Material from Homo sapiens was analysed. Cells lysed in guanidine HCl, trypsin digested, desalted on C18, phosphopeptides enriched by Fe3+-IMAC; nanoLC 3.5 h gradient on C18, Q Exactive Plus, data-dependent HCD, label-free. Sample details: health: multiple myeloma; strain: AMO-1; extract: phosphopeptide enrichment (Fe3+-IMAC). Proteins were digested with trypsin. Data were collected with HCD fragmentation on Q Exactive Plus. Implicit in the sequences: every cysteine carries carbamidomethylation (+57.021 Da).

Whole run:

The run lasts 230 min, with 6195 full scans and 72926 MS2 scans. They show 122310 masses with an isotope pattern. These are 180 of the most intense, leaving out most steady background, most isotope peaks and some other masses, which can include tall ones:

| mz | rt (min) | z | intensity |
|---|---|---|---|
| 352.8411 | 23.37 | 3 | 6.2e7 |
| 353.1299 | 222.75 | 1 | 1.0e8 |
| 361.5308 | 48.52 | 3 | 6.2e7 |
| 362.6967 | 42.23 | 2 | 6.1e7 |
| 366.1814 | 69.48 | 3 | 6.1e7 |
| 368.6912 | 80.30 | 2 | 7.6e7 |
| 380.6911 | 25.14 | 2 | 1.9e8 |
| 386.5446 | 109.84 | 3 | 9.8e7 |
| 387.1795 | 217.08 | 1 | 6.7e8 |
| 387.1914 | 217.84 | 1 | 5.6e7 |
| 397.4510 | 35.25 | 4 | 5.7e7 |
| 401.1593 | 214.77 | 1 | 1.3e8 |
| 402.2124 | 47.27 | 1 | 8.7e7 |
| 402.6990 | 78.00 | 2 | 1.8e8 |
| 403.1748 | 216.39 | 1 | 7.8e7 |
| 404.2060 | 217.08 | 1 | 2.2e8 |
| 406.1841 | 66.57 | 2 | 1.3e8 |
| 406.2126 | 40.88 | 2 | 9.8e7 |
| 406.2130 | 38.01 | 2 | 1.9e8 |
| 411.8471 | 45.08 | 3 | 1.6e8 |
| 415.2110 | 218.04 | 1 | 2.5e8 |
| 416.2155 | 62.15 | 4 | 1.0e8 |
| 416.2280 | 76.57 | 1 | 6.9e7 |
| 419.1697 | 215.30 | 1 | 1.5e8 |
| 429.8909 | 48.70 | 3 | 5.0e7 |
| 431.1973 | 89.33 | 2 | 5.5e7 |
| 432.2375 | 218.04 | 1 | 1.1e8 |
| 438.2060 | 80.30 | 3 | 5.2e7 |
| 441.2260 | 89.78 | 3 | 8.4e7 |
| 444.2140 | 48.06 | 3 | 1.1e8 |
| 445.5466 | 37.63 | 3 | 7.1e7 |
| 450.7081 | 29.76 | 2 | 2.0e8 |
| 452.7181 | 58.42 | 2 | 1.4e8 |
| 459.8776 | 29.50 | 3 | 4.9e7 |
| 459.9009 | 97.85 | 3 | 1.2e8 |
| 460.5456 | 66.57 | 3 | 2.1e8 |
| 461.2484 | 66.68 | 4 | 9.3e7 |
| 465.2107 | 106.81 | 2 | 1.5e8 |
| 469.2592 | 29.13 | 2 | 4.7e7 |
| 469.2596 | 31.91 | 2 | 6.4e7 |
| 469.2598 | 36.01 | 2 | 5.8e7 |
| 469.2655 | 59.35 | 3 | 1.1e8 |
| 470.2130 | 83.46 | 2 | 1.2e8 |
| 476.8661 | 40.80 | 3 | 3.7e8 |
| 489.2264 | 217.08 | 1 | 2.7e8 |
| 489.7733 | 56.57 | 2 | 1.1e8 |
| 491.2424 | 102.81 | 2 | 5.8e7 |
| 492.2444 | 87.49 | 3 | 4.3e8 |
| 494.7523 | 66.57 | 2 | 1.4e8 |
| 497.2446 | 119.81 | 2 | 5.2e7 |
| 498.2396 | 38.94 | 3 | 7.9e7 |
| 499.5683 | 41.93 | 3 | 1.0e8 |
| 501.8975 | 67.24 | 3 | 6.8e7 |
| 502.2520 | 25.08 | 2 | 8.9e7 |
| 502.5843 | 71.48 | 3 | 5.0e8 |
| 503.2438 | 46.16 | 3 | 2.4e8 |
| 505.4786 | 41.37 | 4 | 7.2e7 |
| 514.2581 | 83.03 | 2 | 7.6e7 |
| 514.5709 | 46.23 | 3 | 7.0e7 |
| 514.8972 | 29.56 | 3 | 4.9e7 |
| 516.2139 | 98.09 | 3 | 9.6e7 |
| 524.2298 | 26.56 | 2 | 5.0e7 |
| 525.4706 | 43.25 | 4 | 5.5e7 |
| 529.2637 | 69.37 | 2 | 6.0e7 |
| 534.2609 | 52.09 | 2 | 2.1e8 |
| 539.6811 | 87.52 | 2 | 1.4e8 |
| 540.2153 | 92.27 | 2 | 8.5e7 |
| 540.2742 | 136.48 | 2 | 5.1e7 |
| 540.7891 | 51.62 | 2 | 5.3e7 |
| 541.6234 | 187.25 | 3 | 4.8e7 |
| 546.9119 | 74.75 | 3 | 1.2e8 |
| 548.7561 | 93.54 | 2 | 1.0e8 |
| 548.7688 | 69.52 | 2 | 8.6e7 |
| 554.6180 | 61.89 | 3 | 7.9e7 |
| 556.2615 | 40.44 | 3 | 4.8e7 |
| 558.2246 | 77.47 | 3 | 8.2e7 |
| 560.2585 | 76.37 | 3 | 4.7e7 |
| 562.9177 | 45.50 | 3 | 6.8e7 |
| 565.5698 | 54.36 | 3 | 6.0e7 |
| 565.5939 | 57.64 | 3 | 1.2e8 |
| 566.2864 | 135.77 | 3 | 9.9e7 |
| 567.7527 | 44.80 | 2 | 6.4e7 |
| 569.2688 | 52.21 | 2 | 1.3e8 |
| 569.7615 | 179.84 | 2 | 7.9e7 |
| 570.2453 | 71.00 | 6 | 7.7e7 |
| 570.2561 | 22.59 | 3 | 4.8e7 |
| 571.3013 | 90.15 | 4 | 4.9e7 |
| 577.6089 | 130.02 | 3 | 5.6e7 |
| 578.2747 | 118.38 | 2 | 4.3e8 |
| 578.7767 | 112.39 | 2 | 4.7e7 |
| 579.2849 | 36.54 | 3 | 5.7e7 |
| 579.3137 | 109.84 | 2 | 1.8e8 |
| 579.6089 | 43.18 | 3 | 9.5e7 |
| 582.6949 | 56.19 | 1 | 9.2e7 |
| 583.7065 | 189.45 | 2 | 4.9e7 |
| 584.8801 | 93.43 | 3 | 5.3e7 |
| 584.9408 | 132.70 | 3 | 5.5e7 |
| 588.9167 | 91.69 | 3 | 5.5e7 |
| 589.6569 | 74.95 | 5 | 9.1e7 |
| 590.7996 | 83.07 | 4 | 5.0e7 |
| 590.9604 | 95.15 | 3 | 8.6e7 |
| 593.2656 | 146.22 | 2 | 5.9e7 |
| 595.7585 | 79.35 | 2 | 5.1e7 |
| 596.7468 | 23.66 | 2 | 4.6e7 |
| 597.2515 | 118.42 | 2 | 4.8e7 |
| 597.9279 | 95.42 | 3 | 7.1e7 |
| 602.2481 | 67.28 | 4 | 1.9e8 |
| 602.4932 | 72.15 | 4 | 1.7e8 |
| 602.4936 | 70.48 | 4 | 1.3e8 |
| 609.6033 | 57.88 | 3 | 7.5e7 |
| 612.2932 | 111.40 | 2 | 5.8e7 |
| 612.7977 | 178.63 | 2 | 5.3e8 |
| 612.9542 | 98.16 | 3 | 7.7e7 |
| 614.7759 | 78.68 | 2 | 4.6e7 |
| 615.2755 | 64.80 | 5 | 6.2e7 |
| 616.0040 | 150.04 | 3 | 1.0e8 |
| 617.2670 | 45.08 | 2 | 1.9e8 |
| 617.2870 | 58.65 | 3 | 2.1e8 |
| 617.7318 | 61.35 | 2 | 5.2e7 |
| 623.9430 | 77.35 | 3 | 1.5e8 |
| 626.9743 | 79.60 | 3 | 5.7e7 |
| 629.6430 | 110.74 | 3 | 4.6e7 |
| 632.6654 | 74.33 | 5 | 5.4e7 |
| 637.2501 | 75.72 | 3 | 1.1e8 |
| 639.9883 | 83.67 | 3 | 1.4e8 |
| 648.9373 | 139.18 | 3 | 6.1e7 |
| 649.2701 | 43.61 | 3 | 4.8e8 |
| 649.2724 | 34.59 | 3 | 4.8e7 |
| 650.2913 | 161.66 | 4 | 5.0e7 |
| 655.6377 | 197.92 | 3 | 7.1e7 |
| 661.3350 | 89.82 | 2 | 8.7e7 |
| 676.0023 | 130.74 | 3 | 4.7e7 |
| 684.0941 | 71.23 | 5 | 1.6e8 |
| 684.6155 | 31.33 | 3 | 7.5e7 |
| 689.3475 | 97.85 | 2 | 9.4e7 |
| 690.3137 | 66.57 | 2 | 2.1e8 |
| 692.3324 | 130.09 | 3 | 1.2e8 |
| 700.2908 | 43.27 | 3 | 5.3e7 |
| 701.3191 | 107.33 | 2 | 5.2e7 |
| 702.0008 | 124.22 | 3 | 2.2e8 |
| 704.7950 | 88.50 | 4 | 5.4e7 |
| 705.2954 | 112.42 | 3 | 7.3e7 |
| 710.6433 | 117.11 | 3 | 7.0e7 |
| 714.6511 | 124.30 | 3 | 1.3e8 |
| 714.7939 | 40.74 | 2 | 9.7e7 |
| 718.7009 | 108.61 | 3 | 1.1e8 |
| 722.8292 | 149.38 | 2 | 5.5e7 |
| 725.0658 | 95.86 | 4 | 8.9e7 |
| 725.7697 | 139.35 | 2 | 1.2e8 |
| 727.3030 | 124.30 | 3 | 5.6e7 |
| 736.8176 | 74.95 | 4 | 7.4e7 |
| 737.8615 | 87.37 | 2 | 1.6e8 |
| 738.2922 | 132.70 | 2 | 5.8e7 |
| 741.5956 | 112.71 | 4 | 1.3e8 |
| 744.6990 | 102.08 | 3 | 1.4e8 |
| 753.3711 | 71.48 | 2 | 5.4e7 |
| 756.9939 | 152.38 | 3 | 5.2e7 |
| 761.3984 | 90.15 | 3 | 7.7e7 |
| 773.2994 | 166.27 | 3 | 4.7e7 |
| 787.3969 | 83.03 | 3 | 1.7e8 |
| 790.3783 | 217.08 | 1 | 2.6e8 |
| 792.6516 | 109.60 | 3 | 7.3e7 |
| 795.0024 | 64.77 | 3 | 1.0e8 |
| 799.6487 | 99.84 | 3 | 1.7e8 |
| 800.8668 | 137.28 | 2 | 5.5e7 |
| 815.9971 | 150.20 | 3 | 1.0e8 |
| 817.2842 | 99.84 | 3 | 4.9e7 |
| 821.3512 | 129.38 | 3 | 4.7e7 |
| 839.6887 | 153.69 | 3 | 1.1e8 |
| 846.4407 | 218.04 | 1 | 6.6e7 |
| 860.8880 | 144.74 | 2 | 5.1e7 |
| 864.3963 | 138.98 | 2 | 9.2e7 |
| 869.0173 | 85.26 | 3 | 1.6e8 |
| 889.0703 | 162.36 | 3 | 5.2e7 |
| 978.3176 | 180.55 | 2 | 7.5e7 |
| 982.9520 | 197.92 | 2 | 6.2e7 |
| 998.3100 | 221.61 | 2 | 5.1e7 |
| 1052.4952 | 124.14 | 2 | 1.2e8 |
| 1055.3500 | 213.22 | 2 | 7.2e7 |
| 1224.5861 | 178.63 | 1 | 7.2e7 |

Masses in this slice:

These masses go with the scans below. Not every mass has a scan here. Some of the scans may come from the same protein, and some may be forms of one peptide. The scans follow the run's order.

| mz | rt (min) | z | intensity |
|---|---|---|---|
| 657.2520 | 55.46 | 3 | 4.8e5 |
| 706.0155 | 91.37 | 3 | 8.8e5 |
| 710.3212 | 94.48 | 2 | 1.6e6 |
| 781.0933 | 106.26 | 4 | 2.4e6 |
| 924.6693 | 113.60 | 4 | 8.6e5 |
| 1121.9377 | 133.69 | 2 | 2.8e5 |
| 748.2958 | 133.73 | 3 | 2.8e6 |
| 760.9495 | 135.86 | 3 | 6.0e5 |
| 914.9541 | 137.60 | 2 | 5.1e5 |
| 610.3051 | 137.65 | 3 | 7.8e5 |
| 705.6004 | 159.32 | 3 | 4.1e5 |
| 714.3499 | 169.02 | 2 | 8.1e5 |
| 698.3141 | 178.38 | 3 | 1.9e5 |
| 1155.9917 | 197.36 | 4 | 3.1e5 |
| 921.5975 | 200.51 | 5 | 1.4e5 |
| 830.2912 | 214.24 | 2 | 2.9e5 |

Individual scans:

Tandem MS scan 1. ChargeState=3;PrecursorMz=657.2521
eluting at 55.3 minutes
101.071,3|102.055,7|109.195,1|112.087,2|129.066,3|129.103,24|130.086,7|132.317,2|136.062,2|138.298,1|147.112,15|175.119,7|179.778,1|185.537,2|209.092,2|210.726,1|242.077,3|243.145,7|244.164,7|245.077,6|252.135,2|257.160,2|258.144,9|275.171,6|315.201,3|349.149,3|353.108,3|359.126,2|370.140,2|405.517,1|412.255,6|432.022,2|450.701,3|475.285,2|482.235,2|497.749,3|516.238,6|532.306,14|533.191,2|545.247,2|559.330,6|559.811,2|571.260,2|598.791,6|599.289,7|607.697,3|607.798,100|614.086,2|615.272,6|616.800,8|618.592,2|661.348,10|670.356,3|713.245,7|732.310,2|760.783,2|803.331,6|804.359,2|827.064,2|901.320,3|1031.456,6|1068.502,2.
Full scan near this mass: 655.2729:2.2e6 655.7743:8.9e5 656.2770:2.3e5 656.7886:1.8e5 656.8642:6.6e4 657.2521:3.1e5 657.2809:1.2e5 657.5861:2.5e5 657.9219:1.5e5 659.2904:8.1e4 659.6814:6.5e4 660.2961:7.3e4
Candidate: KNS(+79.97)STDQGS(+79.97)DEEGSLQK - uncertain, 50%; or KNSS(+79.97)TDQGS(+79.97)DEEGSLQK - outside chance, 35%; or KNSST(+79.97)DQGS(+79.97)DEEGSLQK - outside chance, 10%
These differ only in where the modification sits.
From: General transcription factor 3C polypeptide 1 (GTF3C1, Q12789)
What each peak is (top candidate):
101.071,3 <immonium Q>|102.055,7 <immonium E>|109.195,1 <?>|112.087,2 <?>|129.066,3 <?>|129.103,24 <y1-H2O>|130.086,7 <y1-NH3>|132.317,2 <?>|136.062,2 <?>|138.298,1 <?>|147.112,15 <y1>|175.119,7 <?>|179.778,1 <?>|185.537,2 <?>|209.092,2 <?>|210.726,1 <?>|242.077,3 <?>|243.145,7 <b2>|244.164,7 <?>|245.077,6 <?>|252.135,2 <?>|257.160,2 <y2-H2O>|258.144,9 <y2-NH3>|275.171,6 <y2>|315.201,3 <?>|349.149,3 <?>|353.108,3 <?>|359.126,2 <?>|370.140,2 <?>|405.517,1 <?>|412.255,6 <?>|432.022,2 <?>|450.701,3 <?>|475.285,2 <y4>|482.235,2 <?>|497.749,3 <?>|516.238,6 <y10-H3PO4++>|532.306,14 <y5>|533.191,2 <?>|545.247,2 <?>|559.330,6 <?>|559.811,2 <?>|571.260,2 <?>|598.791,6 <?>|599.289,7 <?>|607.697,3 <?>|607.798,100 <?>|614.086,2 <?>|615.272,6 <b6-H3PO4>|616.800,8 <?>|618.592,2 <?>|661.348,10 <y6>|670.356,3 <?>|713.245,7 <b6>|732.310,2 <?>|760.783,2 <?>|803.331,6 <?>|804.359,2 <?>|827.064,2 <?>|901.320,3 <?>|1031.456,6 <y10-H3PO4>|1068.502,2 <?>.

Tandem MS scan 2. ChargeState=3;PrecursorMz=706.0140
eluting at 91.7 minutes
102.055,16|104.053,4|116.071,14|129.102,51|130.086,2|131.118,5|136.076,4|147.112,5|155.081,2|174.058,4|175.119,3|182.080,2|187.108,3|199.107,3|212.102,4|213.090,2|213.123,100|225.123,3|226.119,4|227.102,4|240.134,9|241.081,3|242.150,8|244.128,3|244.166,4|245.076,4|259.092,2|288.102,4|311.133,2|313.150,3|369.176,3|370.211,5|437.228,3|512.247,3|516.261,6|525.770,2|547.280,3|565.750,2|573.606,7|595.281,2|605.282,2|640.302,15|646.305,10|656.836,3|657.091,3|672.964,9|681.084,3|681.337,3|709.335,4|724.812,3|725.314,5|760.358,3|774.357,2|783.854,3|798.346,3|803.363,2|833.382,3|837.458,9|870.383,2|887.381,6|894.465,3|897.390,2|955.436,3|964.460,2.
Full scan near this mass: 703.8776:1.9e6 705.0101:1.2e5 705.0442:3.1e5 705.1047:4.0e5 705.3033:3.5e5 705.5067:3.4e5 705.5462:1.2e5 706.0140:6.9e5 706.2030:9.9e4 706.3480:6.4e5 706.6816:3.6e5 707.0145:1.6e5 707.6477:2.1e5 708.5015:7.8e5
Candidate: LQQAQKGT(+79.97)PMKPNTQATPP - uncertain, 40%; or LQQAQKGTPMKPNTQAT(+79.97)PP - outside chance, 35%; or LQQAQKGTPMKPNT(+79.97)QATPP - outside chance, 10%
These differ only in where the modification sits.
From: Intercellular adhesion molecule 1 (ICAM1, P05362)
What each peak is (top candidate):
102.055,16 <?>|104.053,4 <immonium M>|116.071,14 <y1>|129.102,51 <?>|130.086,2 <?>|131.118,5 <?>|136.076,4 <?>|147.112,5 <?>|155.081,2 <?>|174.058,4 <?>|175.119,3 <?>|182.080,2 <?>|187.108,3 <?>|199.107,3 <?>|212.102,4 <?>|213.090,2 <?>|213.123,100 <y2>|225.123,3 <b2-NH3>|226.119,4 <?>|227.102,4 <?>|240.134,9 <?>|241.081,3 <?>|242.150,8 <b2>|244.128,3 <?>|244.166,4 <?>|245.076,4 <?>|259.092,2 <?>|288.102,4 <?>|311.133,2 <?>|313.150,3 <internal-PNT>|369.176,3 <?>|370.211,5 <b3>|437.228,3 <?>|512.247,3 <internal-PNTQA>|516.261,6 <?>|525.770,2 <?>|547.280,3 <?>|565.750,2 <?>|573.606,7 <?>|595.281,2 <?>|605.282,2 <?>|640.302,15 <?>|646.305,10 <b11++>|656.836,3 <?>|657.091,3 <?>|672.964,9 <?>|681.084,3 <?>|681.337,3 <?>|709.335,4 <?>|724.812,3 <?>|725.314,5 <?>|760.358,3 <?>|774.357,2 <y14++>|783.854,3 <?>|798.346,3 <?>|803.363,2 <?>|833.382,3 <?>|837.458,9 <b8-H3PO4>|870.383,2 <?>|887.381,6 <?>|894.465,3 <?>|897.390,2 <?>|955.436,3 <?>|964.460,2 <?>.

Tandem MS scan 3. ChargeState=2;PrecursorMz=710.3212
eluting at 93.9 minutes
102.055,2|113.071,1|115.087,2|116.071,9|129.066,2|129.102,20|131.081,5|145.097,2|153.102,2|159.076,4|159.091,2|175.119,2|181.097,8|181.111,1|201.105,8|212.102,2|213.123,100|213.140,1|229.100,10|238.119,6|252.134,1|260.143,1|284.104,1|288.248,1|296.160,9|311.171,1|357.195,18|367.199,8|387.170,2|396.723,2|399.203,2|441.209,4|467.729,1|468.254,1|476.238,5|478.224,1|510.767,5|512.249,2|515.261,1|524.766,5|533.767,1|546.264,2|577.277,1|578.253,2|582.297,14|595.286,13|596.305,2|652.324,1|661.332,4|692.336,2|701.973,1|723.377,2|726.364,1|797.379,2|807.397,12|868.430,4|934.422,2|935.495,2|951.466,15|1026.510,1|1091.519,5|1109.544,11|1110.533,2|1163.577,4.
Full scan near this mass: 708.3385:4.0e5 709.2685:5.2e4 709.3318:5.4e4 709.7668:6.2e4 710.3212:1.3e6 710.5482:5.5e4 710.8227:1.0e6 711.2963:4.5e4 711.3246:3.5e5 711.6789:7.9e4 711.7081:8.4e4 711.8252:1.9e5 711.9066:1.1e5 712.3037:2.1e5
Candidate: GTPMKPNTQAT(+79.97)PP - secure, 99%
From: Intercellular adhesion molecule 1 (ICAM1, P05362)
What each peak is:
102.055,2 <?>|113.071,1 <?>|115.087,2 <?>|116.071,9 <y1>|129.066,2 <?>|129.102,20 <?>|131.081,5 <a2>|145.097,2 <?>|153.102,2 <?>|159.076,4 <b2>|159.091,2 <?>|175.119,2 <?>|181.097,8 <?>|181.111,1 <?>|201.105,8 <internal-PM-CO>|212.102,2 <internal-PN>|213.123,100 <y2>|213.140,1 <?>|229.100,10 <internal-PM>|238.119,6 <b3-H2O>|252.134,1 <?>|260.143,1 <internal-MK>|284.104,1 <?>|288.248,1 <?>|296.160,9 <y3-H3PO4>|311.171,1 <?>|357.195,18 <internal-PMK>|367.199,8 <y4-H3PO4>|387.170,2 <b4>|396.723,2 <?>|399.203,2 <?>|441.209,4 <internal-PNTQ>|467.729,1 <?>|468.254,1 <y9-H3PO4++>|476.238,5 <?>|478.224,1 <?>|510.767,5 <?>|512.249,2 <internal-PNTQA>|515.261,1 <b5>|524.766,5 <?>|533.767,1 <y10-H3PO4++>|546.264,2 <?>|577.277,1 <?>|578.253,2 <?>|582.297,14 <y11-H3PO4++>|595.286,13 <b6-NH3>|596.305,2 <y6-H3PO4>|652.324,1 <?>|661.332,4 <prec-H3PO4++>|692.336,2 <?>|701.973,1 <?>|723.377,2 <?>|726.364,1 <b7>|797.379,2 <?>|807.397,12 <y8-H3PO4>|868.430,4 <?>|934.422,2 <?>|935.495,2 <y9-H3PO4>|951.466,15 <?>|1026.510,1 <b10>|1091.519,5 <?>|1109.544,11 <b11-H3PO4>|1110.533,2 <?>|1163.577,4 <y11-H3PO4>.

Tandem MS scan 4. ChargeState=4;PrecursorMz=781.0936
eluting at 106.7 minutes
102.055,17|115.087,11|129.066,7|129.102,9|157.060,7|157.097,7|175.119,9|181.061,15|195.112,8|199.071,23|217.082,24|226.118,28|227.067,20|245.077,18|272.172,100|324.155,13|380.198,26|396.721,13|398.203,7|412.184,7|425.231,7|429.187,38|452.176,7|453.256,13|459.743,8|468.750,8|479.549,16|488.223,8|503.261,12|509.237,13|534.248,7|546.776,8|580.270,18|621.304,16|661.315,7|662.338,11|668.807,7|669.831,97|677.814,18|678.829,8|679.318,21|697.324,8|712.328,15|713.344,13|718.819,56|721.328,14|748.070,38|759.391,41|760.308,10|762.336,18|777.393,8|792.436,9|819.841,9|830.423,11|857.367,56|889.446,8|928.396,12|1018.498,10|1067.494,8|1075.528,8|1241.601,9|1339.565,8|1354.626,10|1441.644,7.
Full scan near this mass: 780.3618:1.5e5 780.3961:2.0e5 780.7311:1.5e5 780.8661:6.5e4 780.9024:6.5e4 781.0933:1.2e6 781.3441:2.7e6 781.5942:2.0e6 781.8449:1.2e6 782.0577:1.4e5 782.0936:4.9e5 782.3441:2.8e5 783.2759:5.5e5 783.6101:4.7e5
Candidate: EDPQARPLEGSSSEDSPPEGQAPPSHS(+79.97)PR - favoured, 75%; or EDPQARPLEGSSSEDSPPEGQAPPS(+79.97)HSPR - outside chance, 15%
These differ only in where the modification sits.
From: General transcription factor 3C polypeptide 1 (GTF3C1, Q12789)
What each peak is (top candidate):
102.055,17 <a1>|115.087,11 <?>|129.066,7 <?>|129.102,9 <?>|157.060,7 <?>|157.097,7 <?>|175.119,9 <y1>|181.061,15 <?>|195.112,8 <internal-PP>|199.071,23 <?>|217.082,24 <a2>|226.118,28 <internal-PQ>|227.067,20 <b2-H2O>|245.077,18 <b2>|272.172,100 <y2>|324.155,13 <internal-PPE>|380.198,26 <y7-H3PO4++>|396.721,13 <?>|398.203,7 <?>|412.184,7 <internal-DPQA>|425.231,7 <?>|429.187,38 <y7++>|452.176,7 <b4-H2O>|453.256,13 <internal-PQAR>|459.743,8 <?>|468.750,8 <?>|479.549,16 <y13+++>|488.223,8 <?>|503.261,12 <?>|509.237,13 <internal-PPEGQ>|534.248,7 <?>|546.776,8 <?>|580.270,18 <internal-PPEGQA>|621.304,16 <y12-H3PO4++>|661.315,7 <?>|662.338,11 <y6-H3PO4>|668.807,7 <b13-H2O++>|669.831,97 <y13-H3PO4++>|677.814,18 <b13++>|678.829,8 <?>|679.318,21 <b6-H2O>|697.324,8 <b6>|712.328,15 <?>|713.344,13 <y14-H3PO4++>|718.819,56 <y13++>|721.328,14 <?>|748.070,38 <?>|759.391,41 <y7-H3PO4>|760.308,10 <y6>|762.336,18 <y14++>|777.393,8 <?>|792.436,9 <?>|819.841,9 <y15++>|830.423,11 <y8-H3PO4>|857.367,56 <y7>|889.446,8 <b8-H2O>|928.396,12 <y8>|1018.498,10 <b9-H2O>|1067.494,8 <?>|1075.528,8 <b10-H2O>|1241.601,9 <y12-H3PO4>|1339.565,8 <y12>|1354.626,10 <b13>|1441.644,7 <?>.

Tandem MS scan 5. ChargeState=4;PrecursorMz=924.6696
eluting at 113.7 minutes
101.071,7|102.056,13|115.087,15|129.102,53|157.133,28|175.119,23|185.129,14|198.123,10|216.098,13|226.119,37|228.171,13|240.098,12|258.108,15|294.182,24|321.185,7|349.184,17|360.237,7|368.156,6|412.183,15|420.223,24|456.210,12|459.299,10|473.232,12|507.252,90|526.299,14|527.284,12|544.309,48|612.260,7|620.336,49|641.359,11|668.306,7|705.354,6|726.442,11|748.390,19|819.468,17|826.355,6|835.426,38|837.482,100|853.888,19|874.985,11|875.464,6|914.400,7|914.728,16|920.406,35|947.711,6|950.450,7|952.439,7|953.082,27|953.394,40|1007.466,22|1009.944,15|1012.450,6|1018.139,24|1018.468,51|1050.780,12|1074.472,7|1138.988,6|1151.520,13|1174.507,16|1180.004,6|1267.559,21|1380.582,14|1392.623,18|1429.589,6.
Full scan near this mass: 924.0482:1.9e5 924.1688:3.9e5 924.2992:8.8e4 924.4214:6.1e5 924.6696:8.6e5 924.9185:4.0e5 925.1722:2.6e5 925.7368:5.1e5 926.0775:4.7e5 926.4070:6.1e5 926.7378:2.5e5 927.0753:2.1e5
Candidate: VKTSQPPVPQGEAEEDS(+79.97)QGKEGPSGSGDSQLSASSR isolated at M+2 - probable, 90%
From: General transcription factor 3C polypeptide 1 (GTF3C1, Q12789)
What each peak is:
101.071,7 <immonium Q>|102.056,13 <immonium E>|115.087,15 <?>|129.102,53 <?>|157.133,28 <?>|175.119,23 <y1>|185.129,14 <?>|198.123,10 <internal-QP-CO>|216.098,13 <internal-SQ>|226.119,37 <internal-QP>|228.171,13 <b2>|240.098,12 <internal-GEA-H2O>|258.108,15 <internal-GEA>|294.182,24 <internal-PPV>|321.185,7 <b6++>|349.184,17 <y3>|360.237,7 <?>|368.156,6 <?>|412.183,15 <internal-PQGE>|420.223,24 <y4>|456.210,12 <?>|459.299,10 <?>|473.232,12 <?>|507.252,90 <y5>|526.299,14 <b5-H2O>|527.284,12 <b5-NH3>|544.309,48 <b5>|612.260,7 <internal-PQGEAE>|620.336,49 <y6>|641.359,11 <b6>|668.306,7 <y14++>|705.354,6 <?>|726.442,11 <?>|748.390,19 <y7>|819.468,17 <b8-H2O>|826.355,6 <?>|835.426,38 <y8>|837.482,100 <b8>|853.888,19 <y18++>|874.985,11 <?>|875.464,6 <?>|914.400,7 <?>|914.728,16 <?>|920.406,35 <?>|947.711,6 <?>|950.450,7 <y9>|952.439,7 <y20-H3PO4++>|953.082,27 <y28+++>|953.394,40 <?>|1007.466,22 <y10>|1009.944,15 <y21-H3PO4++>|1012.450,6 <?>|1018.139,24 <?>|1018.468,51 <?>|1050.780,12 <y31+++>|1074.472,7 <y22-H3PO4++>|1138.988,6 <y23-H3PO4++>|1151.520,13 <y12>|1174.507,16 <y24-H3PO4++>|1180.004,6 <b22++>|1267.559,21 <y26-H3PO4++>|1380.582,14 <y27++>|1392.623,18 <y15>|1429.589,6 <?>.

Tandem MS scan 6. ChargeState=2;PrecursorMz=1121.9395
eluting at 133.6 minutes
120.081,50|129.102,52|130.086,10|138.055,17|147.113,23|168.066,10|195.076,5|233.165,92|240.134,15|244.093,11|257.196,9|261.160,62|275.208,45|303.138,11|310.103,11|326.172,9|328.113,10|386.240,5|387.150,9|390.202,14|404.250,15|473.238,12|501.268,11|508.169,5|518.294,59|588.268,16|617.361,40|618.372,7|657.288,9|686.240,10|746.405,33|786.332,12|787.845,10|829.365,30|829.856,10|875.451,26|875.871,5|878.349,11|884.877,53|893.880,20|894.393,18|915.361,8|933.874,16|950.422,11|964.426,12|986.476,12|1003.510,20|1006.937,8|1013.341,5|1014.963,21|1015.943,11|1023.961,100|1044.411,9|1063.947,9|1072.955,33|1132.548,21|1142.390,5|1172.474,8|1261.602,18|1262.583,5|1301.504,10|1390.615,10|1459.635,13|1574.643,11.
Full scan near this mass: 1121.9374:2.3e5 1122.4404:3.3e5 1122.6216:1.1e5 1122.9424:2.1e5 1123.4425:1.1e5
Candidate: FLET(+79.97)DS(+79.97)EEEQEEVNEKK - secure, 99%
From: Nucleolar protein 8 (NOL8, Q76FK4)
What each peak is:
120.081,50 <immonium F>|129.102,52 <y1-H2O>|130.086,10 <y1-NH3>|138.055,17 <?>|147.113,23 <y1>|168.066,10 <?>|195.076,5 <?>|233.165,92 <a2>|240.134,15 <?>|244.093,11 <internal-NE>|257.196,9 <y2-H2O>|261.160,62 <b2>|275.208,45 <y2>|303.138,11 <?>|310.103,11 <?>|326.172,9 <?>|328.113,10 <?>|386.240,5 <y3-H2O>|387.150,9 <internal-EEQ>|390.202,14 <b3>|404.250,15 <y3>|473.238,12 <b4-H3PO4>|501.268,11 <y4-NH3>|508.169,5 <?>|518.294,59 <y4>|588.268,16 <b5-H3PO4>|617.361,40 <y5>|618.372,7 <?>|657.288,9 <?>|686.240,10 <b5>|746.405,33 <y6>|786.332,12 <?>|787.845,10 <y13-H3PO4++>|829.365,30 <?>|829.856,10 <?>|875.451,26 <y7>|875.871,5 <?>|878.349,11 <y14-H3PO4++>|884.877,53 <?>|893.880,20 <?>|894.393,18 <?>|915.361,8 <?>|933.874,16 <?>|950.422,11 <?>|964.426,12 <?>|986.476,12 <y8-NH3>|1003.510,20 <y8>|1006.937,8 <?>|1013.341,5 <b8-H3PO4>|1014.963,21 <?>|1015.943,11 <?>|1023.961,100 <?>|1044.411,9 <?>|1063.947,9 <?>|1072.955,33 <prec-H3PO4++>|1132.548,21 <y9>|1142.390,5 <b9-H3PO4>|1172.474,8 <?>|1261.602,18 <y10>|1262.583,5 <?>|1301.504,10 <?>|1390.615,10 <?>|1459.635,13 <?>|1574.643,11 <?>.

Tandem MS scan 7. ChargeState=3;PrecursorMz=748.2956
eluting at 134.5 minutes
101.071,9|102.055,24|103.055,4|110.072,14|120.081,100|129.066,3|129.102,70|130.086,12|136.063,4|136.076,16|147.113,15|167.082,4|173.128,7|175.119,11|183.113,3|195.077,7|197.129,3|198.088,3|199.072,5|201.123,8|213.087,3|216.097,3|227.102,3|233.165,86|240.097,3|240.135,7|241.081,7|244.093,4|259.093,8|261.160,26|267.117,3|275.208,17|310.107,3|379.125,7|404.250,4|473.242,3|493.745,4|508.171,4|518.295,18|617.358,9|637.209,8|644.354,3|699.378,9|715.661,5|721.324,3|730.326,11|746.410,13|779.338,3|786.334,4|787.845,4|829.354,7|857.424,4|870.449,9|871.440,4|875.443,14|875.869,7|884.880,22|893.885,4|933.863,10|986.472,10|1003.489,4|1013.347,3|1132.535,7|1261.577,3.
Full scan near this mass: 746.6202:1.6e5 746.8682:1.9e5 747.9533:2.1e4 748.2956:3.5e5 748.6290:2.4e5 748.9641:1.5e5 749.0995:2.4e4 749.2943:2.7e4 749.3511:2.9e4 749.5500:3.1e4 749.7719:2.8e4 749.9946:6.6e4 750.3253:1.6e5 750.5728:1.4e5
The same neutral mass as scan 6, in a different charge state. The peaks in common include scan 6's y3, y4, y5, y6, y7, y8, y9 and y10.
Candidate: FLET(+79.97)DS(+79.97)EEEQEEVNEKK - secure, 99%
From: Nucleolar protein 8 (NOL8, Q76FK4)
What each peak is:
101.071,9 <immonium Q>|102.055,24 <immonium E>|103.055,4 <?>|110.072,14 <?>|120.081,100 <immonium F>|129.066,3 <?>|129.102,70 <y1-H2O>|130.086,12 <y1-NH3>|136.063,4 <?>|136.076,16 <?>|147.113,15 <y1>|167.082,4 <?>|173.128,7 <?>|175.119,11 <?>|183.113,3 <?>|195.077,7 <?>|197.129,3 <?>|198.088,3 <?>|199.072,5 <?>|201.123,8 <?>|213.087,3 <?>|216.097,3 <internal-NE-CO>|227.102,3 <?>|233.165,86 <a2>|240.097,3 <?>|240.135,7 <?>|241.081,7 <internal-EE-H2O>|244.093,4 <internal-NE>|259.093,8 <internal-EE>|261.160,26 <b2>|267.117,3 <?>|275.208,17 <y2>|310.107,3 <?>|379.125,7 <?>|404.250,4 <y3>|473.242,3 <b4-H3PO4>|493.745,4 <y8-NH3++>|508.171,4 <?>|518.295,18 <y4>|617.358,9 <y5>|637.209,8 <?>|644.354,3 <?>|699.378,9 <?>|715.661,5 <?>|721.324,3 <?>|730.326,11 <y12-H3PO4++>|746.410,13 <y6>|779.338,3 <?>|786.334,4 <?>|787.845,4 <y13-H3PO4++>|829.354,7 <?>|857.424,4 <y7-H2O>|870.449,9 <?>|871.440,4 <?>|875.443,14 <y7>|875.869,7 <?>|884.880,22 <?>|893.885,4 <?>|933.863,10 <?>|986.472,10 <y8-NH3>|1003.489,4 <y8>|1013.347,3 <b8-H3PO4>|1132.535,7 <y9>|1261.577,3 <y10>.

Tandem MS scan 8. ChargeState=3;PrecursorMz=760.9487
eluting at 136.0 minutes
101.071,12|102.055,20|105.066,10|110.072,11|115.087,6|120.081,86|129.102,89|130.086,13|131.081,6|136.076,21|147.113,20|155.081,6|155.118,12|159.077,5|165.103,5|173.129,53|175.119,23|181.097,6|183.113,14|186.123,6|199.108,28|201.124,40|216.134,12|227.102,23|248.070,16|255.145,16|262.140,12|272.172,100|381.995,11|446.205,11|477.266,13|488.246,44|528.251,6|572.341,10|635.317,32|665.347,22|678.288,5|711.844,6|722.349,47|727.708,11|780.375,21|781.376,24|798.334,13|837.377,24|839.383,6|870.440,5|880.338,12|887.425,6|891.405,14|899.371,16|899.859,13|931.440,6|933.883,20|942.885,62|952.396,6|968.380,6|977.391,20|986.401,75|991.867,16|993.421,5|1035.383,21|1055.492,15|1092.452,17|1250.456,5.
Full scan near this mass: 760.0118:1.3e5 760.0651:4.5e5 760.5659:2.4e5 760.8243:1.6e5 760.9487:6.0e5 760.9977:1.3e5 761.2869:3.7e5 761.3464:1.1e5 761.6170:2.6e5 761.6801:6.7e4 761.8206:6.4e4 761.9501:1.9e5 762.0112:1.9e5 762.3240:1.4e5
Candidate: LSSS(+79.97)DRYSDAS(+79.97)DDSFSEPR - outside chance, 35%; or LSSSDRYS(+79.97)DAS(+79.97)DDSFSEPR - outside chance, 35%; or LSS(+79.97)SDRYSDAS(+79.97)DDSFSEPR - outside chance, 20%
These differ only in where the modification sits.
From: CTP synthase 2 (CTPS2, Q9NRF8)
What each peak is (top candidate):
101.071,12 <?>|102.055,20 <immonium E>|105.066,10 <?>|110.072,11 <?>|115.087,6 <?>|120.081,86 <immonium F>|129.102,89 <?>|130.086,13 <?>|131.081,6 <?>|136.076,21 <immonium Y>|147.113,20 <?>|155.081,6 <?>|155.118,12 <?>|159.077,5 <?>|165.103,5 <?>|173.129,53 <a2>|175.119,23 <y1>|181.097,6 <?>|183.113,14 <b2-H2O>|186.123,6 <?>|199.108,28 <internal-EP-CO>|201.124,40 <b2>|216.134,12 <?>|227.102,23 <internal-EP>|248.070,16 <?>|255.145,16 <y2-NH3>|262.140,12 <?>|272.172,100 <y2>|381.995,11 <?>|446.205,11 <?>|477.266,13 <?>|488.246,44 <y4>|528.251,6 <?>|572.341,10 <?>|635.317,32 <y5>|665.347,22 <?>|678.288,5 <?>|711.844,6 <?>|722.349,47 <y6>|727.708,11 <?>|780.375,21 <?>|781.376,24 <?>|798.334,13 <?>|837.377,24 <y7>|839.383,6 <?>|870.440,5 <?>|880.338,12 <?>|887.425,6 <?>|891.405,14 <?>|899.371,16 <?>|899.859,13 <?>|931.440,6 <?>|933.883,20 <?>|942.885,62 <?>|952.396,6 <y8>|968.380,6 <?>|977.391,20 <?>|986.401,75 <?>|991.867,16 <y17-H3PO4++>|993.421,5 <b9-H3PO4>|1035.383,21 <y18-H3PO4++>|1055.492,15 <?>|1092.452,17 <y10-H3PO4>|1250.456,5 <?>.

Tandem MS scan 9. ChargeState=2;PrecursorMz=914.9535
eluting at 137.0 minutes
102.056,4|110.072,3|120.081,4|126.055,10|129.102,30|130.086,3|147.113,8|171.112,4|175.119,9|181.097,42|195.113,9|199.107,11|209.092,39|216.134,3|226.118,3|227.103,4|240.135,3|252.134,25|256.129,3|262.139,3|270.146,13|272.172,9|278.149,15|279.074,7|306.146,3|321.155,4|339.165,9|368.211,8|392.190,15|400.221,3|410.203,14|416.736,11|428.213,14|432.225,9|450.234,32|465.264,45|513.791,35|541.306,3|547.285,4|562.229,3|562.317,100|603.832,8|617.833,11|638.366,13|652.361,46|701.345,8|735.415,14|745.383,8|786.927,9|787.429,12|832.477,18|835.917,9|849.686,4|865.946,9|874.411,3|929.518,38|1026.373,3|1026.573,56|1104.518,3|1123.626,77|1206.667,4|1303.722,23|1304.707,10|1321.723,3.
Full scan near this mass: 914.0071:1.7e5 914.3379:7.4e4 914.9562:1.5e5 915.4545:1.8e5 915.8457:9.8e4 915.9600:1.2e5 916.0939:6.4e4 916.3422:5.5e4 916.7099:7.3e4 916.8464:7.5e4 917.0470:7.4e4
Candidate: SAPTAPT(+79.97)PPPPPPPATPR - secure, 99%
From: Zinc finger MYM-type protein 3 (ZMYM3, Q14202)
What each peak is:
102.056,4 <?>|110.072,3 <?>|120.081,4 <?>|126.055,10 <?>|129.102,30 <?>|130.086,3 <?>|147.113,8 <?>|171.112,4 <internal-PT-CO>|175.119,9 <y1>|181.097,42 <internal-PT-H2O>|195.113,9 <internal-PP>|199.107,11 <internal-PT>|209.092,39 <?>|216.134,3 <?>|226.118,3 <?>|227.103,4 <?>|240.135,3 <?>|252.134,25 <internal-APT-H2O>|256.129,3 <b3>|262.139,3 <?>|270.146,13 <internal-APT>|272.172,9 <y2>|278.149,15 <?>|279.074,7 <internal-PT(+79.97)>|306.146,3 <?>|321.155,4 <?>|339.165,9 <b4-H2O>|368.211,8 <?>|392.190,15 <?>|400.221,3 <a5>|410.203,14 <b5-H2O>|416.736,11 <?>|428.213,14 <b5>|432.225,9 <?>|450.234,32 <?>|465.264,45 <y9++>|513.791,35 <y10++>|541.306,3 <y5>|547.285,4 <?>|562.229,3 <?>|562.317,100 <y11++>|603.832,8 <y12-H3PO4++>|617.833,11 <?>|638.366,13 <y6>|652.361,46 <y13-H3PO4++>|701.345,8 <y13++>|735.415,14 <y7>|745.383,8 <?>|786.927,9 <y16-H3PO4++>|787.429,12 <y16-H3PO4++ M+1>|832.477,18 <?>|835.917,9 <y16++>|849.686,4 <?>|865.946,9 <?>|874.411,3 <?>|929.518,38 <y9>|1026.373,3 <?>|1026.573,56 <y10>|1104.518,3 <?>|1123.626,77 <y11>|1206.667,4 <y12-H3PO4>|1303.722,23 <y13-H3PO4>|1304.707,10 <?>|1321.723,3 <?>.

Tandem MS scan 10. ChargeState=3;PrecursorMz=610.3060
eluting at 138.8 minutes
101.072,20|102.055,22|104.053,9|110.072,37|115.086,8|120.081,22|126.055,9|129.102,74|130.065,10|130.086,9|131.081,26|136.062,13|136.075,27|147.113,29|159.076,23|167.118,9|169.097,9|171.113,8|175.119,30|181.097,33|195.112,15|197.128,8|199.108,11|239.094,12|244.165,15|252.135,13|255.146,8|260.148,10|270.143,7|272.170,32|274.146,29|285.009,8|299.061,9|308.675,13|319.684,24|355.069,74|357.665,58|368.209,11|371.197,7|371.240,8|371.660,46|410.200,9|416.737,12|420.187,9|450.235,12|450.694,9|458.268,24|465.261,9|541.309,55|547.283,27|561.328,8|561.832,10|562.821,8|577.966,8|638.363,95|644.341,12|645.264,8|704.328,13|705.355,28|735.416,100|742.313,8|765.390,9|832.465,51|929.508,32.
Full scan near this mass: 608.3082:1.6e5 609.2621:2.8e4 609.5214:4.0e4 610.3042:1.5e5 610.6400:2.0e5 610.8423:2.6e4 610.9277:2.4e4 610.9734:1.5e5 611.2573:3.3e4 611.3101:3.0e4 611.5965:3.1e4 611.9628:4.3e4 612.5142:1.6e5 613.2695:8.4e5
The same neutral mass as scan 9, at another charge, but 2 min later. Shared peaks include scan 9's y1, y2, y5, y6, y7, y9 and y9++.
Candidate: SAPTAPT(+79.97)PPPPPPPATPR - favoured, 75%; or SAPT(+79.97)APTPPPPPPPATPR - outside chance, 15%
These differ only in where the modification sits.
From: Zinc finger MYM-type protein 3 (ZMYM3, Q14202)
What each peak is (top candidate):
101.072,20 <?>|102.055,22 <?>|104.053,9 <?>|110.072,37 <?>|115.086,8 <?>|120.081,22 <?>|126.055,9 <?>|129.102,74 <?>|130.065,10 <?>|130.086,9 <?>|131.081,26 <a2>|136.062,13 <?>|136.075,27 <?>|147.113,29 <?>|159.076,23 <b2>|167.118,9 <?>|169.097,9 <?>|171.113,8 <?>|175.119,30 <y1>|181.097,33 <?>|195.112,15 <?>|197.128,8 <?>|199.108,11 <?>|239.094,12 <?>|244.165,15 <?>|252.135,13 <internal-APT-H2O>|255.146,8 <y2-NH3>|260.148,10 <?>|270.143,7 <internal-APT>|272.170,32 <y2>|274.146,29 <?>|285.009,8 <?>|299.061,9 <?>|308.675,13 <?>|319.684,24 <y6++>|355.069,74 <?>|357.665,58 <?>|368.209,11 <y7++>|371.197,7 <?>|371.240,8 <?>|371.660,46 <?>|410.200,9 <b5-H2O>|416.737,12 <y8++>|420.187,9 <?>|450.235,12 <?>|450.694,9 <?>|458.268,24 <?>|465.261,9 <y9++>|541.309,55 <y5>|547.283,27 <?>|561.328,8 <?>|561.832,10 <?>|562.821,8 <?>|577.966,8 <?>|638.363,95 <y6>|644.341,12 <?>|645.264,8 <internal-PTAPT(+79.97)P>|704.328,13 <?>|705.355,28 <b8-H3PO4>|735.416,100 <y7>|742.313,8 <?>|765.390,9 <?>|832.465,51 <y8>|929.508,32 <y9>.

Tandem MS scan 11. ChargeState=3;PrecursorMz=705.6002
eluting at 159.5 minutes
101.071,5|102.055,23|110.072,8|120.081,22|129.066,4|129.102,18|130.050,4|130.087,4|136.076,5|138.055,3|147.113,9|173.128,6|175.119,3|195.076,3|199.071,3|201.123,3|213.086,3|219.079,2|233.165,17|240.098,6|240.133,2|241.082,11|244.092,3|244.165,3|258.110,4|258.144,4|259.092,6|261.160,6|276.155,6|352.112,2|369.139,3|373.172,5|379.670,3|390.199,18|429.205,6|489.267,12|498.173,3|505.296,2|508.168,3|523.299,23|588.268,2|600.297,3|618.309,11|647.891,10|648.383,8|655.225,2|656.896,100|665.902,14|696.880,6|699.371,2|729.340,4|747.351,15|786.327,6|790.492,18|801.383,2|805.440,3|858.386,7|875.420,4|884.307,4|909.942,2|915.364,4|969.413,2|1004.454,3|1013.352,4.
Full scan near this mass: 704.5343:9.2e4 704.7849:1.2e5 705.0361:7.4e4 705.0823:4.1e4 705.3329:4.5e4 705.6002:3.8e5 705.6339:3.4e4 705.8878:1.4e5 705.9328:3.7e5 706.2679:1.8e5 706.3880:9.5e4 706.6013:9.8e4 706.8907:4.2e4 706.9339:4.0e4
Relative to scan 6, this peptide measures about 128.09 Da lighter. Recurring here: that scan's b2, b3 and y1. Shifted by that mass: that scan's y5 to 489.267 (y4 here), y6 to 618.309 (y5 here), y7 to 747.351 (y6 here), y9 to 1004.454 (y8 here).
Candidate: FLET(+79.97)DS(+79.97)EEEQEEVNEK - probable, 90%
From: Nucleolar protein 8 (NOL8, Q76FK4)
What each peak is:
101.071,5 <immonium Q>|102.055,23 <immonium E>|110.072,8 <?>|120.081,22 <immonium F>|129.066,4 <?>|129.102,18 <y1-H2O>|130.050,4 <?>|130.087,4 <y1-NH3>|136.076,5 <?>|138.055,3 <?>|147.113,9 <y1>|173.128,6 <?>|175.119,3 <?>|195.076,3 <?>|199.071,3 <?>|201.123,3 <?>|213.086,3 <?>|219.079,2 <?>|233.165,17 <a2>|240.098,6 <?>|240.133,2 <?>|241.082,11 <?>|244.092,3 <?>|244.165,3 <?>|258.110,4 <?>|258.144,4 <y2-H2O>|259.092,6 <?>|261.160,6 <b2>|276.155,6 <y2>|352.112,2 <?>|369.139,3 <?>|373.172,5 <y3-NH3>|379.670,3 <?>|390.199,18 <b3>|429.205,6 <y7-H2O++>|489.267,12 <y4>|498.173,3 <?>|505.296,2 <?>|508.168,3 <?>|523.299,23 <?>|588.268,2 <b5-H3PO4>|600.297,3 <y5-H2O>|618.309,11 <y5>|647.891,10 <?>|648.383,8 <?>|655.225,2 <?>|656.896,100 <?>|665.902,14 <?>|696.880,6 <?>|699.371,2 <?>|729.340,4 <y6-H2O>|747.351,15 <y6>|786.327,6 <?>|790.492,18 <?>|801.383,2 <?>|805.440,3 <?>|858.386,7 <y7-NH3>|875.420,4 <?>|884.307,4 <b7-H3PO4>|909.942,2 <?>|915.364,4 <?>|969.413,2 <?>|1004.454,3 <y8>|1013.352,4 <b8-H3PO4>.

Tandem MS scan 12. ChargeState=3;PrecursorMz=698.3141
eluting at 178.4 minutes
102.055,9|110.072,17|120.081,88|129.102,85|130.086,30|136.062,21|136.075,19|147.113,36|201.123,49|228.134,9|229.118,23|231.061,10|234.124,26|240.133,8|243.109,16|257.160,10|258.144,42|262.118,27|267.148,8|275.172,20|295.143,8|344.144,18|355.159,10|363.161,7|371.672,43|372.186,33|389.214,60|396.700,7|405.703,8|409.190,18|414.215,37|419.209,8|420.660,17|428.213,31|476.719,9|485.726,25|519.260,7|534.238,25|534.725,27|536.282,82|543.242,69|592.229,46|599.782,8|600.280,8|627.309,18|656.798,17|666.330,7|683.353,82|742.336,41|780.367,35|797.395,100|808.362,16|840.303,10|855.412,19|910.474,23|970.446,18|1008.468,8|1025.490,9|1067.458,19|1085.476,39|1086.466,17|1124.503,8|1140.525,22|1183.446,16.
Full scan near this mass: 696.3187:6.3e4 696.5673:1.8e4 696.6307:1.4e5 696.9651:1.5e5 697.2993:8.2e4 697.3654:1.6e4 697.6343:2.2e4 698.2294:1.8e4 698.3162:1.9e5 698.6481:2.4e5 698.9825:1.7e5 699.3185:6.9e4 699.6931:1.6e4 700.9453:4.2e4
Candidate: KKDAS(+79.97)DDLDDLNFFNQK - secure, 99%
From: Eukaryotic translation initiation factor 2 subunit 2 (EIF2S2, P20042)
What each peak is:
102.055,9 <?>|110.072,17 <?>|120.081,88 <immonium F>|129.102,85 <b2++>|130.086,30 <y1-NH3>|136.062,21 <?>|136.075,19 <?>|147.113,36 <y1>|201.123,49 <internal-DL-CO>|228.134,9 <internal-LN>|229.118,23 <internal-DL>|231.061,10 <internal-DD>|234.124,26 <internal-NF-CO>|240.133,8 <?>|243.109,16 <internal-NQ>|257.160,10 <y2-H2O>|258.144,42 <y2-NH3>|262.118,27 <internal-NF>|267.148,8 <internal-FF-CO>|275.172,20 <y2>|295.143,8 <internal-FF>|344.144,18 <internal-DDL>|355.159,10 <?>|363.161,7 <?>|371.672,43 <b7-H3PO4++>|372.186,33 <y3-NH3>|389.214,60 <y3>|396.700,7 <?>|405.703,8 <?>|409.190,18 <internal-NFF>|414.215,37 <?>|419.209,8 <?>|420.660,17 <b7++>|428.213,31 <b8-H3PO4++>|476.719,9 <?>|485.726,25 <b9-H3PO4++>|519.260,7 <y4-NH3>|534.238,25 <?>|534.725,27 <b9++>|536.282,82 <y4>|543.242,69 <b10-H3PO4++>|592.229,46 <b10++>|599.782,8 <b11-H3PO4++>|600.280,8 <b11-H3PO4++ M+1>|627.309,18 <y10++>|656.798,17 <b12-H3PO4++>|666.330,7 <y5-NH3>|683.353,82 <y5>|742.336,41 <y12++>|780.367,35 <y6-NH3>|797.395,100 <y6>|808.362,16 <?>|840.303,10 <b7>|855.412,19 <b8-H3PO4>|910.474,23 <y7>|970.446,18 <b9-H3PO4>|1008.468,8 <y8-NH3>|1025.490,9 <y8>|1067.458,19 <?>|1085.476,39 <b10-H3PO4>|1086.466,17 <?>|1124.503,8 <?>|1140.525,22 <y9>|1183.446,16 <b10>.

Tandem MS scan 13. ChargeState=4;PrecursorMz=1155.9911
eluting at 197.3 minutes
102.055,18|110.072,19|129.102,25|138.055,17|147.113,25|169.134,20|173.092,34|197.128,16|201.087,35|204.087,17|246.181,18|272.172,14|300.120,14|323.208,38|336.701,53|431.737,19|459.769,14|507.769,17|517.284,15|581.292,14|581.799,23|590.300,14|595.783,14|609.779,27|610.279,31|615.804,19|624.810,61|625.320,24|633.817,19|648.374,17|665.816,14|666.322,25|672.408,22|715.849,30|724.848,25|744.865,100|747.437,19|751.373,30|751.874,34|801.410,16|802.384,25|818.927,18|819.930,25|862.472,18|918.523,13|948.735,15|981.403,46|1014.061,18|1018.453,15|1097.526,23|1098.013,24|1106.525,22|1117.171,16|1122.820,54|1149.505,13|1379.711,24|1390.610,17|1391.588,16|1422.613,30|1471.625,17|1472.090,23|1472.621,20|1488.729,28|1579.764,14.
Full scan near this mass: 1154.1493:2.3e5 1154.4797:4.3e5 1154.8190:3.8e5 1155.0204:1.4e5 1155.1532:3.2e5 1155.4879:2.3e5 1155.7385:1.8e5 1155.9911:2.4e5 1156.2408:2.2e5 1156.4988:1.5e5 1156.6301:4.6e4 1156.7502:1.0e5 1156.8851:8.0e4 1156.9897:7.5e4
Candidate: AEPPKPEVVDS(+79.97)TESIPVS(+79.97)DEDSDAM(+15.99)VDDPNDEDFVPFRPR isolated at M+2 - outside chance, 25%; or AEPPKPEVVDS(+79.97)TESIPVSDEDS(+79.97)DAM(+15.99)VDDPNDEDFVPFRPR isolated at M+2 - outside chance, 20%; or AEPPKPEVVDSTES(+79.97)IPVS(+79.97)DEDSDAM(+15.99)VDDPNDEDFVPFRPR isolated at M+2 - outside chance, 10%; or AEPPKPEVVDSTES(+79.97)IPVSDEDS(+79.97)DAM(+15.99)VDDPNDEDFVPFRPR isolated at M+2 - outside chance, 10%
These differ only in where the modification sits.
From: Zinc finger MYM-type protein 3 (ZMYM3, Q14202), if the peptide is right
What each peak is (top candidate):
102.055,18 <immonium E>|110.072,19 <?>|129.102,25 <?>|138.055,17 <?>|147.113,25 <?>|169.134,20 <?>|173.092,34 <a2>|197.128,16 <?>|201.087,35 <b2>|204.087,17 <?>|246.181,18 <?>|272.172,14 <y2>|300.120,14 <?>|323.208,38 <internal-PPK>|336.701,53 <y5++>|431.737,19 <?>|459.769,14 <y7++>|507.769,17 <?>|517.284,15 <y8++>|581.292,14 <?>|581.799,23 <y9++>|590.300,14 <?>|595.783,14 <?>|609.779,27 <?>|610.279,31 <?>|615.804,19 <?>|624.810,61 <?>|625.320,24 <?>|633.817,19 <?>|648.374,17 <internal-PPKPEV>|665.816,14 <?>|666.322,25 <?>|672.408,22 <?>|715.849,30 <?>|724.848,25 <b14-H3PO4++>|744.865,100 <y12++>|747.437,19 <?>|751.373,30 <?>|751.874,34 <?>|801.410,16 <?>|802.384,25 <y13++>|818.927,18 <?>|819.930,25 <?>|862.472,18 <?>|918.523,13 <y7>|948.735,15 <?>|981.403,46 <?>|1014.061,18 <?>|1018.453,15 <y17++>|1097.526,23 <?>|1098.013,24 <?>|1106.525,22 <?>|1117.171,16 <?>|1122.820,54 <?>|1149.505,13 <?>|1379.711,24 <?>|1390.610,17 <?>|1391.588,16 <?>|1422.613,30 <?>|1471.625,17 <?>|1472.090,23 <y25-NH3++>|1472.621,20 <?>|1488.729,28 <y12>|1579.764,14 <?>.

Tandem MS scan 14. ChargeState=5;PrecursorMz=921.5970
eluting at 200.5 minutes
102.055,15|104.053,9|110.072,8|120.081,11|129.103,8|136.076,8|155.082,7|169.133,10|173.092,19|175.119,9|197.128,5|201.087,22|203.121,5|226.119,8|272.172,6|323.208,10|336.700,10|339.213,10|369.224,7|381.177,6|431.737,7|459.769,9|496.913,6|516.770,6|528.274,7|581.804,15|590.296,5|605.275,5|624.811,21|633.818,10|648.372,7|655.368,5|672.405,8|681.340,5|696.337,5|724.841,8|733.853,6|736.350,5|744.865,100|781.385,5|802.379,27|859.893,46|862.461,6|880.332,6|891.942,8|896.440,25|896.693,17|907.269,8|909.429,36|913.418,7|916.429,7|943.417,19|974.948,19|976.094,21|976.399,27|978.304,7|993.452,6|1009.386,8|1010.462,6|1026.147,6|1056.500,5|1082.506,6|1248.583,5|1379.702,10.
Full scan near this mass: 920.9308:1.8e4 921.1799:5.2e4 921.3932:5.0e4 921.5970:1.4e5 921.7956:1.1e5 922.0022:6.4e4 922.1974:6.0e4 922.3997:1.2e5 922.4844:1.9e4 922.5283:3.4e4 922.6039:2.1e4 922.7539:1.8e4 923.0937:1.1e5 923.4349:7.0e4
Candidate: AEPPKPEVVDS(+79.97)TESIPVS(+79.97)DEDSDAMVDDPNDEDFVPFRPR isolated at M+1 - outside chance, 25%; or AEPPKPEVVDS(+79.97)TESIPVSDEDS(+79.97)DAMVDDPNDEDFVPFRPR isolated at M+1 - outside chance, 20%; or AEPPKPEVVDST(+79.97)ESIPVS(+79.97)DEDSDAMVDDPNDEDFVPFRPR isolated at M+1 - outside chance, 10%; or AEPPKPEVVDSTES(+79.97)IPVS(+79.97)DEDSDAMVDDPNDEDFVPFRPR isolated at M+1 - outside chance, 5%
These differ only in where the modification sits.
From: Zinc finger MYM-type protein 3 (ZMYM3, Q14202), if the peptide is right
What each peak is (top candidate):
102.055,15 <immonium E>|104.053,9 <immonium M>|110.072,8 <?>|120.081,11 <immonium F>|129.103,8 <?>|136.076,8 <?>|155.082,7 <?>|169.133,10 <internal-PV-CO>|173.092,19 <a2>|175.119,9 <y1>|197.128,5 <internal-PV>|201.087,22 <b2>|203.121,5 <?>|226.119,8 <?>|272.172,6 <y2>|323.208,10 <internal-PPK>|336.700,10 <y5++>|339.213,10 <?>|369.224,7 <?>|381.177,6 <?>|431.737,7 <?>|459.769,9 <y7++>|496.913,6 <y12+++>|516.770,6 <?>|528.274,7 <?>|581.804,15 <y9++>|590.296,5 <?>|605.275,5 <?>|624.811,21 <?>|633.818,10 <?>|648.372,7 <internal-PPKPEV>|655.368,5 <y5-NH3>|672.405,8 <?>|681.340,5 <b13-H3PO4++>|696.337,5 <y11++>|724.841,8 <?>|733.853,6 <?>|736.350,5 <y12-NH3++>|744.865,100 <y12++>|781.385,5 <b15-H3PO4++>|802.379,27 <y13++>|859.893,46 <y14++>|862.461,6 <?>|880.332,6 <?>|891.942,8 <?>|896.440,25 <?>|896.693,17 <?>|907.269,8 <?>|909.429,36 <y15++>|913.418,7 <?>|916.429,7 <?>|943.417,19 <?>|974.948,19 <y16++>|976.094,21 <?>|976.399,27 <?>|978.304,7 <?>|993.452,6 <?>|1009.386,8 <?>|1010.462,6 <y17++>|1026.147,6 <?>|1056.500,5 <?>|1082.506,6 <?>|1248.583,5 <?>|1379.702,10 <?>.

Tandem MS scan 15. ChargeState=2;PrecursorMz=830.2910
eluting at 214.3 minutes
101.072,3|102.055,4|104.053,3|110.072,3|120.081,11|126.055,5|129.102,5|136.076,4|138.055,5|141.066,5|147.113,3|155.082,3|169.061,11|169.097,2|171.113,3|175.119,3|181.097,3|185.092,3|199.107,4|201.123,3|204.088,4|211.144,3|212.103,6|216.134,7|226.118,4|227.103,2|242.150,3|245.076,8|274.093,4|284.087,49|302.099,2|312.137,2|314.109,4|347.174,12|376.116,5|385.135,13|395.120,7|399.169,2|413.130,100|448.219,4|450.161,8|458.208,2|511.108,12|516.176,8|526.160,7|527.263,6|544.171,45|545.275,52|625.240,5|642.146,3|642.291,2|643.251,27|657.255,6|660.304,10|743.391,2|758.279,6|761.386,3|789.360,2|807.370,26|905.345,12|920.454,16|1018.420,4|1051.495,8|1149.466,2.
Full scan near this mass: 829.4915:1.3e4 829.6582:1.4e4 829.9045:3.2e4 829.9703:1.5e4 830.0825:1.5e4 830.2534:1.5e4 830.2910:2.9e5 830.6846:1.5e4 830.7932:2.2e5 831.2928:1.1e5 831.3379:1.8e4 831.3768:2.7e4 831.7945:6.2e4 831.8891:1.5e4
Candidate: (+42.01)-S(+79.97)GDEMIFDPTMS(+79.97)K - secure, 99%
From: Eukaryotic translation initiation factor 2 subunit 2 (EIF2S2, P20042)
What each peak is:
101.072,3 <?>|102.055,4 <immonium E>|104.053,3 <immonium M>|110.072,3 <?>|120.081,11 <immonium F>|126.055,5 <?>|129.102,5 <y1-H2O>|136.076,4 <?>|138.055,5 <?>|141.066,5 <?>|147.113,3 <y1>|155.082,3 <?>|169.061,11 <b2-H3PO4>|169.097,2 <?>|171.113,3 <internal-PT-CO>|175.119,3 <?>|181.097,3 <internal-PT-H2O>|185.092,3 <?>|199.107,4 <internal-PT>|201.123,3 <?>|204.088,4 <?>|211.144,3 <?>|212.103,6 <?>|216.134,7 <y2-H3PO4>|226.118,4 <?>|227.103,2 <?>|242.150,3 <?>|245.076,8 <internal-DE>|274.093,4 <?>|284.087,49 <b3-H3PO4>|302.099,2 <internal-GDE>|312.137,2 <?>|314.109,4 <y2>|347.174,12 <y3-H3PO4>|376.116,5 <internal-DEM>|385.135,13 <?>|395.120,7 <?>|399.169,2 <?>|413.130,100 <b4-H3PO4>|448.219,4 <y4-H3PO4>|450.161,8 <?>|458.208,2 <?>|511.108,12 <b4>|516.176,8 <?>|526.160,7 <?>|527.263,6 <?>|544.171,45 <b5-H3PO4>|545.275,52 <y5-H3PO4>|625.240,5 <y5-H2O>|642.146,3 <b5>|642.291,2 <?>|643.251,27 <y5>|657.255,6 <b6-H3PO4>|660.304,10 <y6-H3PO4>|743.391,2 <?>|758.279,6 <y6>|761.386,3 <?>|789.360,2 <?>|807.370,26 <y7-H3PO4>|905.345,12 <y7>|920.454,16 <y8-H3PO4>|1018.420,4 <y8>|1051.495,8 <y9-H3PO4>|1149.466,2 <y9>.

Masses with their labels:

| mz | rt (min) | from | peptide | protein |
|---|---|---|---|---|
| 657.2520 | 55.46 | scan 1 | KNS(+79.97)STDQGS(+79.97)DEEGSLQK (site uncertain) | GTF3C1 |
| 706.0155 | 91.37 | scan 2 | LQQAQKGT(+79.97)PMKPNTQATPP (site uncertain) | ICAM1 |
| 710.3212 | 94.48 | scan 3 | GTPMKPNTQAT(+79.97)PP | ICAM1 |
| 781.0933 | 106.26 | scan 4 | EDPQARPLEGSSSEDSPPEGQAPPSHS(+79.97)PR (site uncertain) | GTF3C1 |
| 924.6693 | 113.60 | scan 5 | VKTSQPPVPQGEAEEDS(+79.97)QGKEGPSGSGDSQLSASSR isolated at M+2 | GTF3C1 |
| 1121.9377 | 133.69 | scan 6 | FLET(+79.97)DS(+79.97)EEEQEEVNEKK | NOL8 |
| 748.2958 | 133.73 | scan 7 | FLET(+79.97)DS(+79.97)EEEQEEVNEKK | NOL8 |
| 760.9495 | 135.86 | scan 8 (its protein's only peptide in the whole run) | LSSS(+79.97)DRYSDAS(+79.97)DDSFSEPR (site uncertain) | CTPS2 (rests on one peptide) |
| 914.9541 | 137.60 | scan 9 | SAPTAPT(+79.97)PPPPPPPATPR | ZMYM3 |
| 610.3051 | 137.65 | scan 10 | SAPTAPT(+79.97)PPPPPPPATPR (site uncertain) | ZMYM3 |
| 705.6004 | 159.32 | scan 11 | FLET(+79.97)DS(+79.97)EEEQEEVNEK | NOL8 |
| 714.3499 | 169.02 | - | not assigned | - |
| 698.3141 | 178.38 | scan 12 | KKDAS(+79.97)DDLDDLNFFNQK | EIF2S2 |
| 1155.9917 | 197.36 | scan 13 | AEPPKPEVVDS(+79.97)TESIPVS(+79.97)DEDSDAM(+15.99)VDDPNDEDFVPFRPR isolated at M+2 (only a guess) | ZMYM3, if the peptide is right |
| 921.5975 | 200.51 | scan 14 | AEPPKPEVVDS(+79.97)TESIPVS(+79.97)DEDSDAMVDDPNDEDFVPFRPR isolated at M+1 (only a guess) | ZMYM3, if the peptide is right |
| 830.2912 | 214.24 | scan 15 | (+42.01)-S(+79.97)GDEMIFDPTMS(+79.97)K | EIF2S2 |

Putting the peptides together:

- Scans 1, 4 and 5: 3 peptides of General transcription factor 3C polypeptide 1 (GTF3C1, Q12789). These scans cover residues 723-758, 1060-1076 and 1830-1858 of its 2109 residues.
- Scans 2 and 3: 2 peptides of Intercellular adhesion molecule 1 (ICAM1, P05362). These scans cover residues 514-532 of its 532 residues.
- Scans 6, 7 and 11: 2 peptides of Nucleolar protein 8 (NOL8, Q76FK4). These scans cover residues 885-901 of its 1167 residues.
- Scans 12 and 15: 2 peptides of Eukaryotic translation initiation factor 2 subunit 2 (EIF2S2, P20042). These scans cover residues 2-14 and 63-79 of its 333 residues.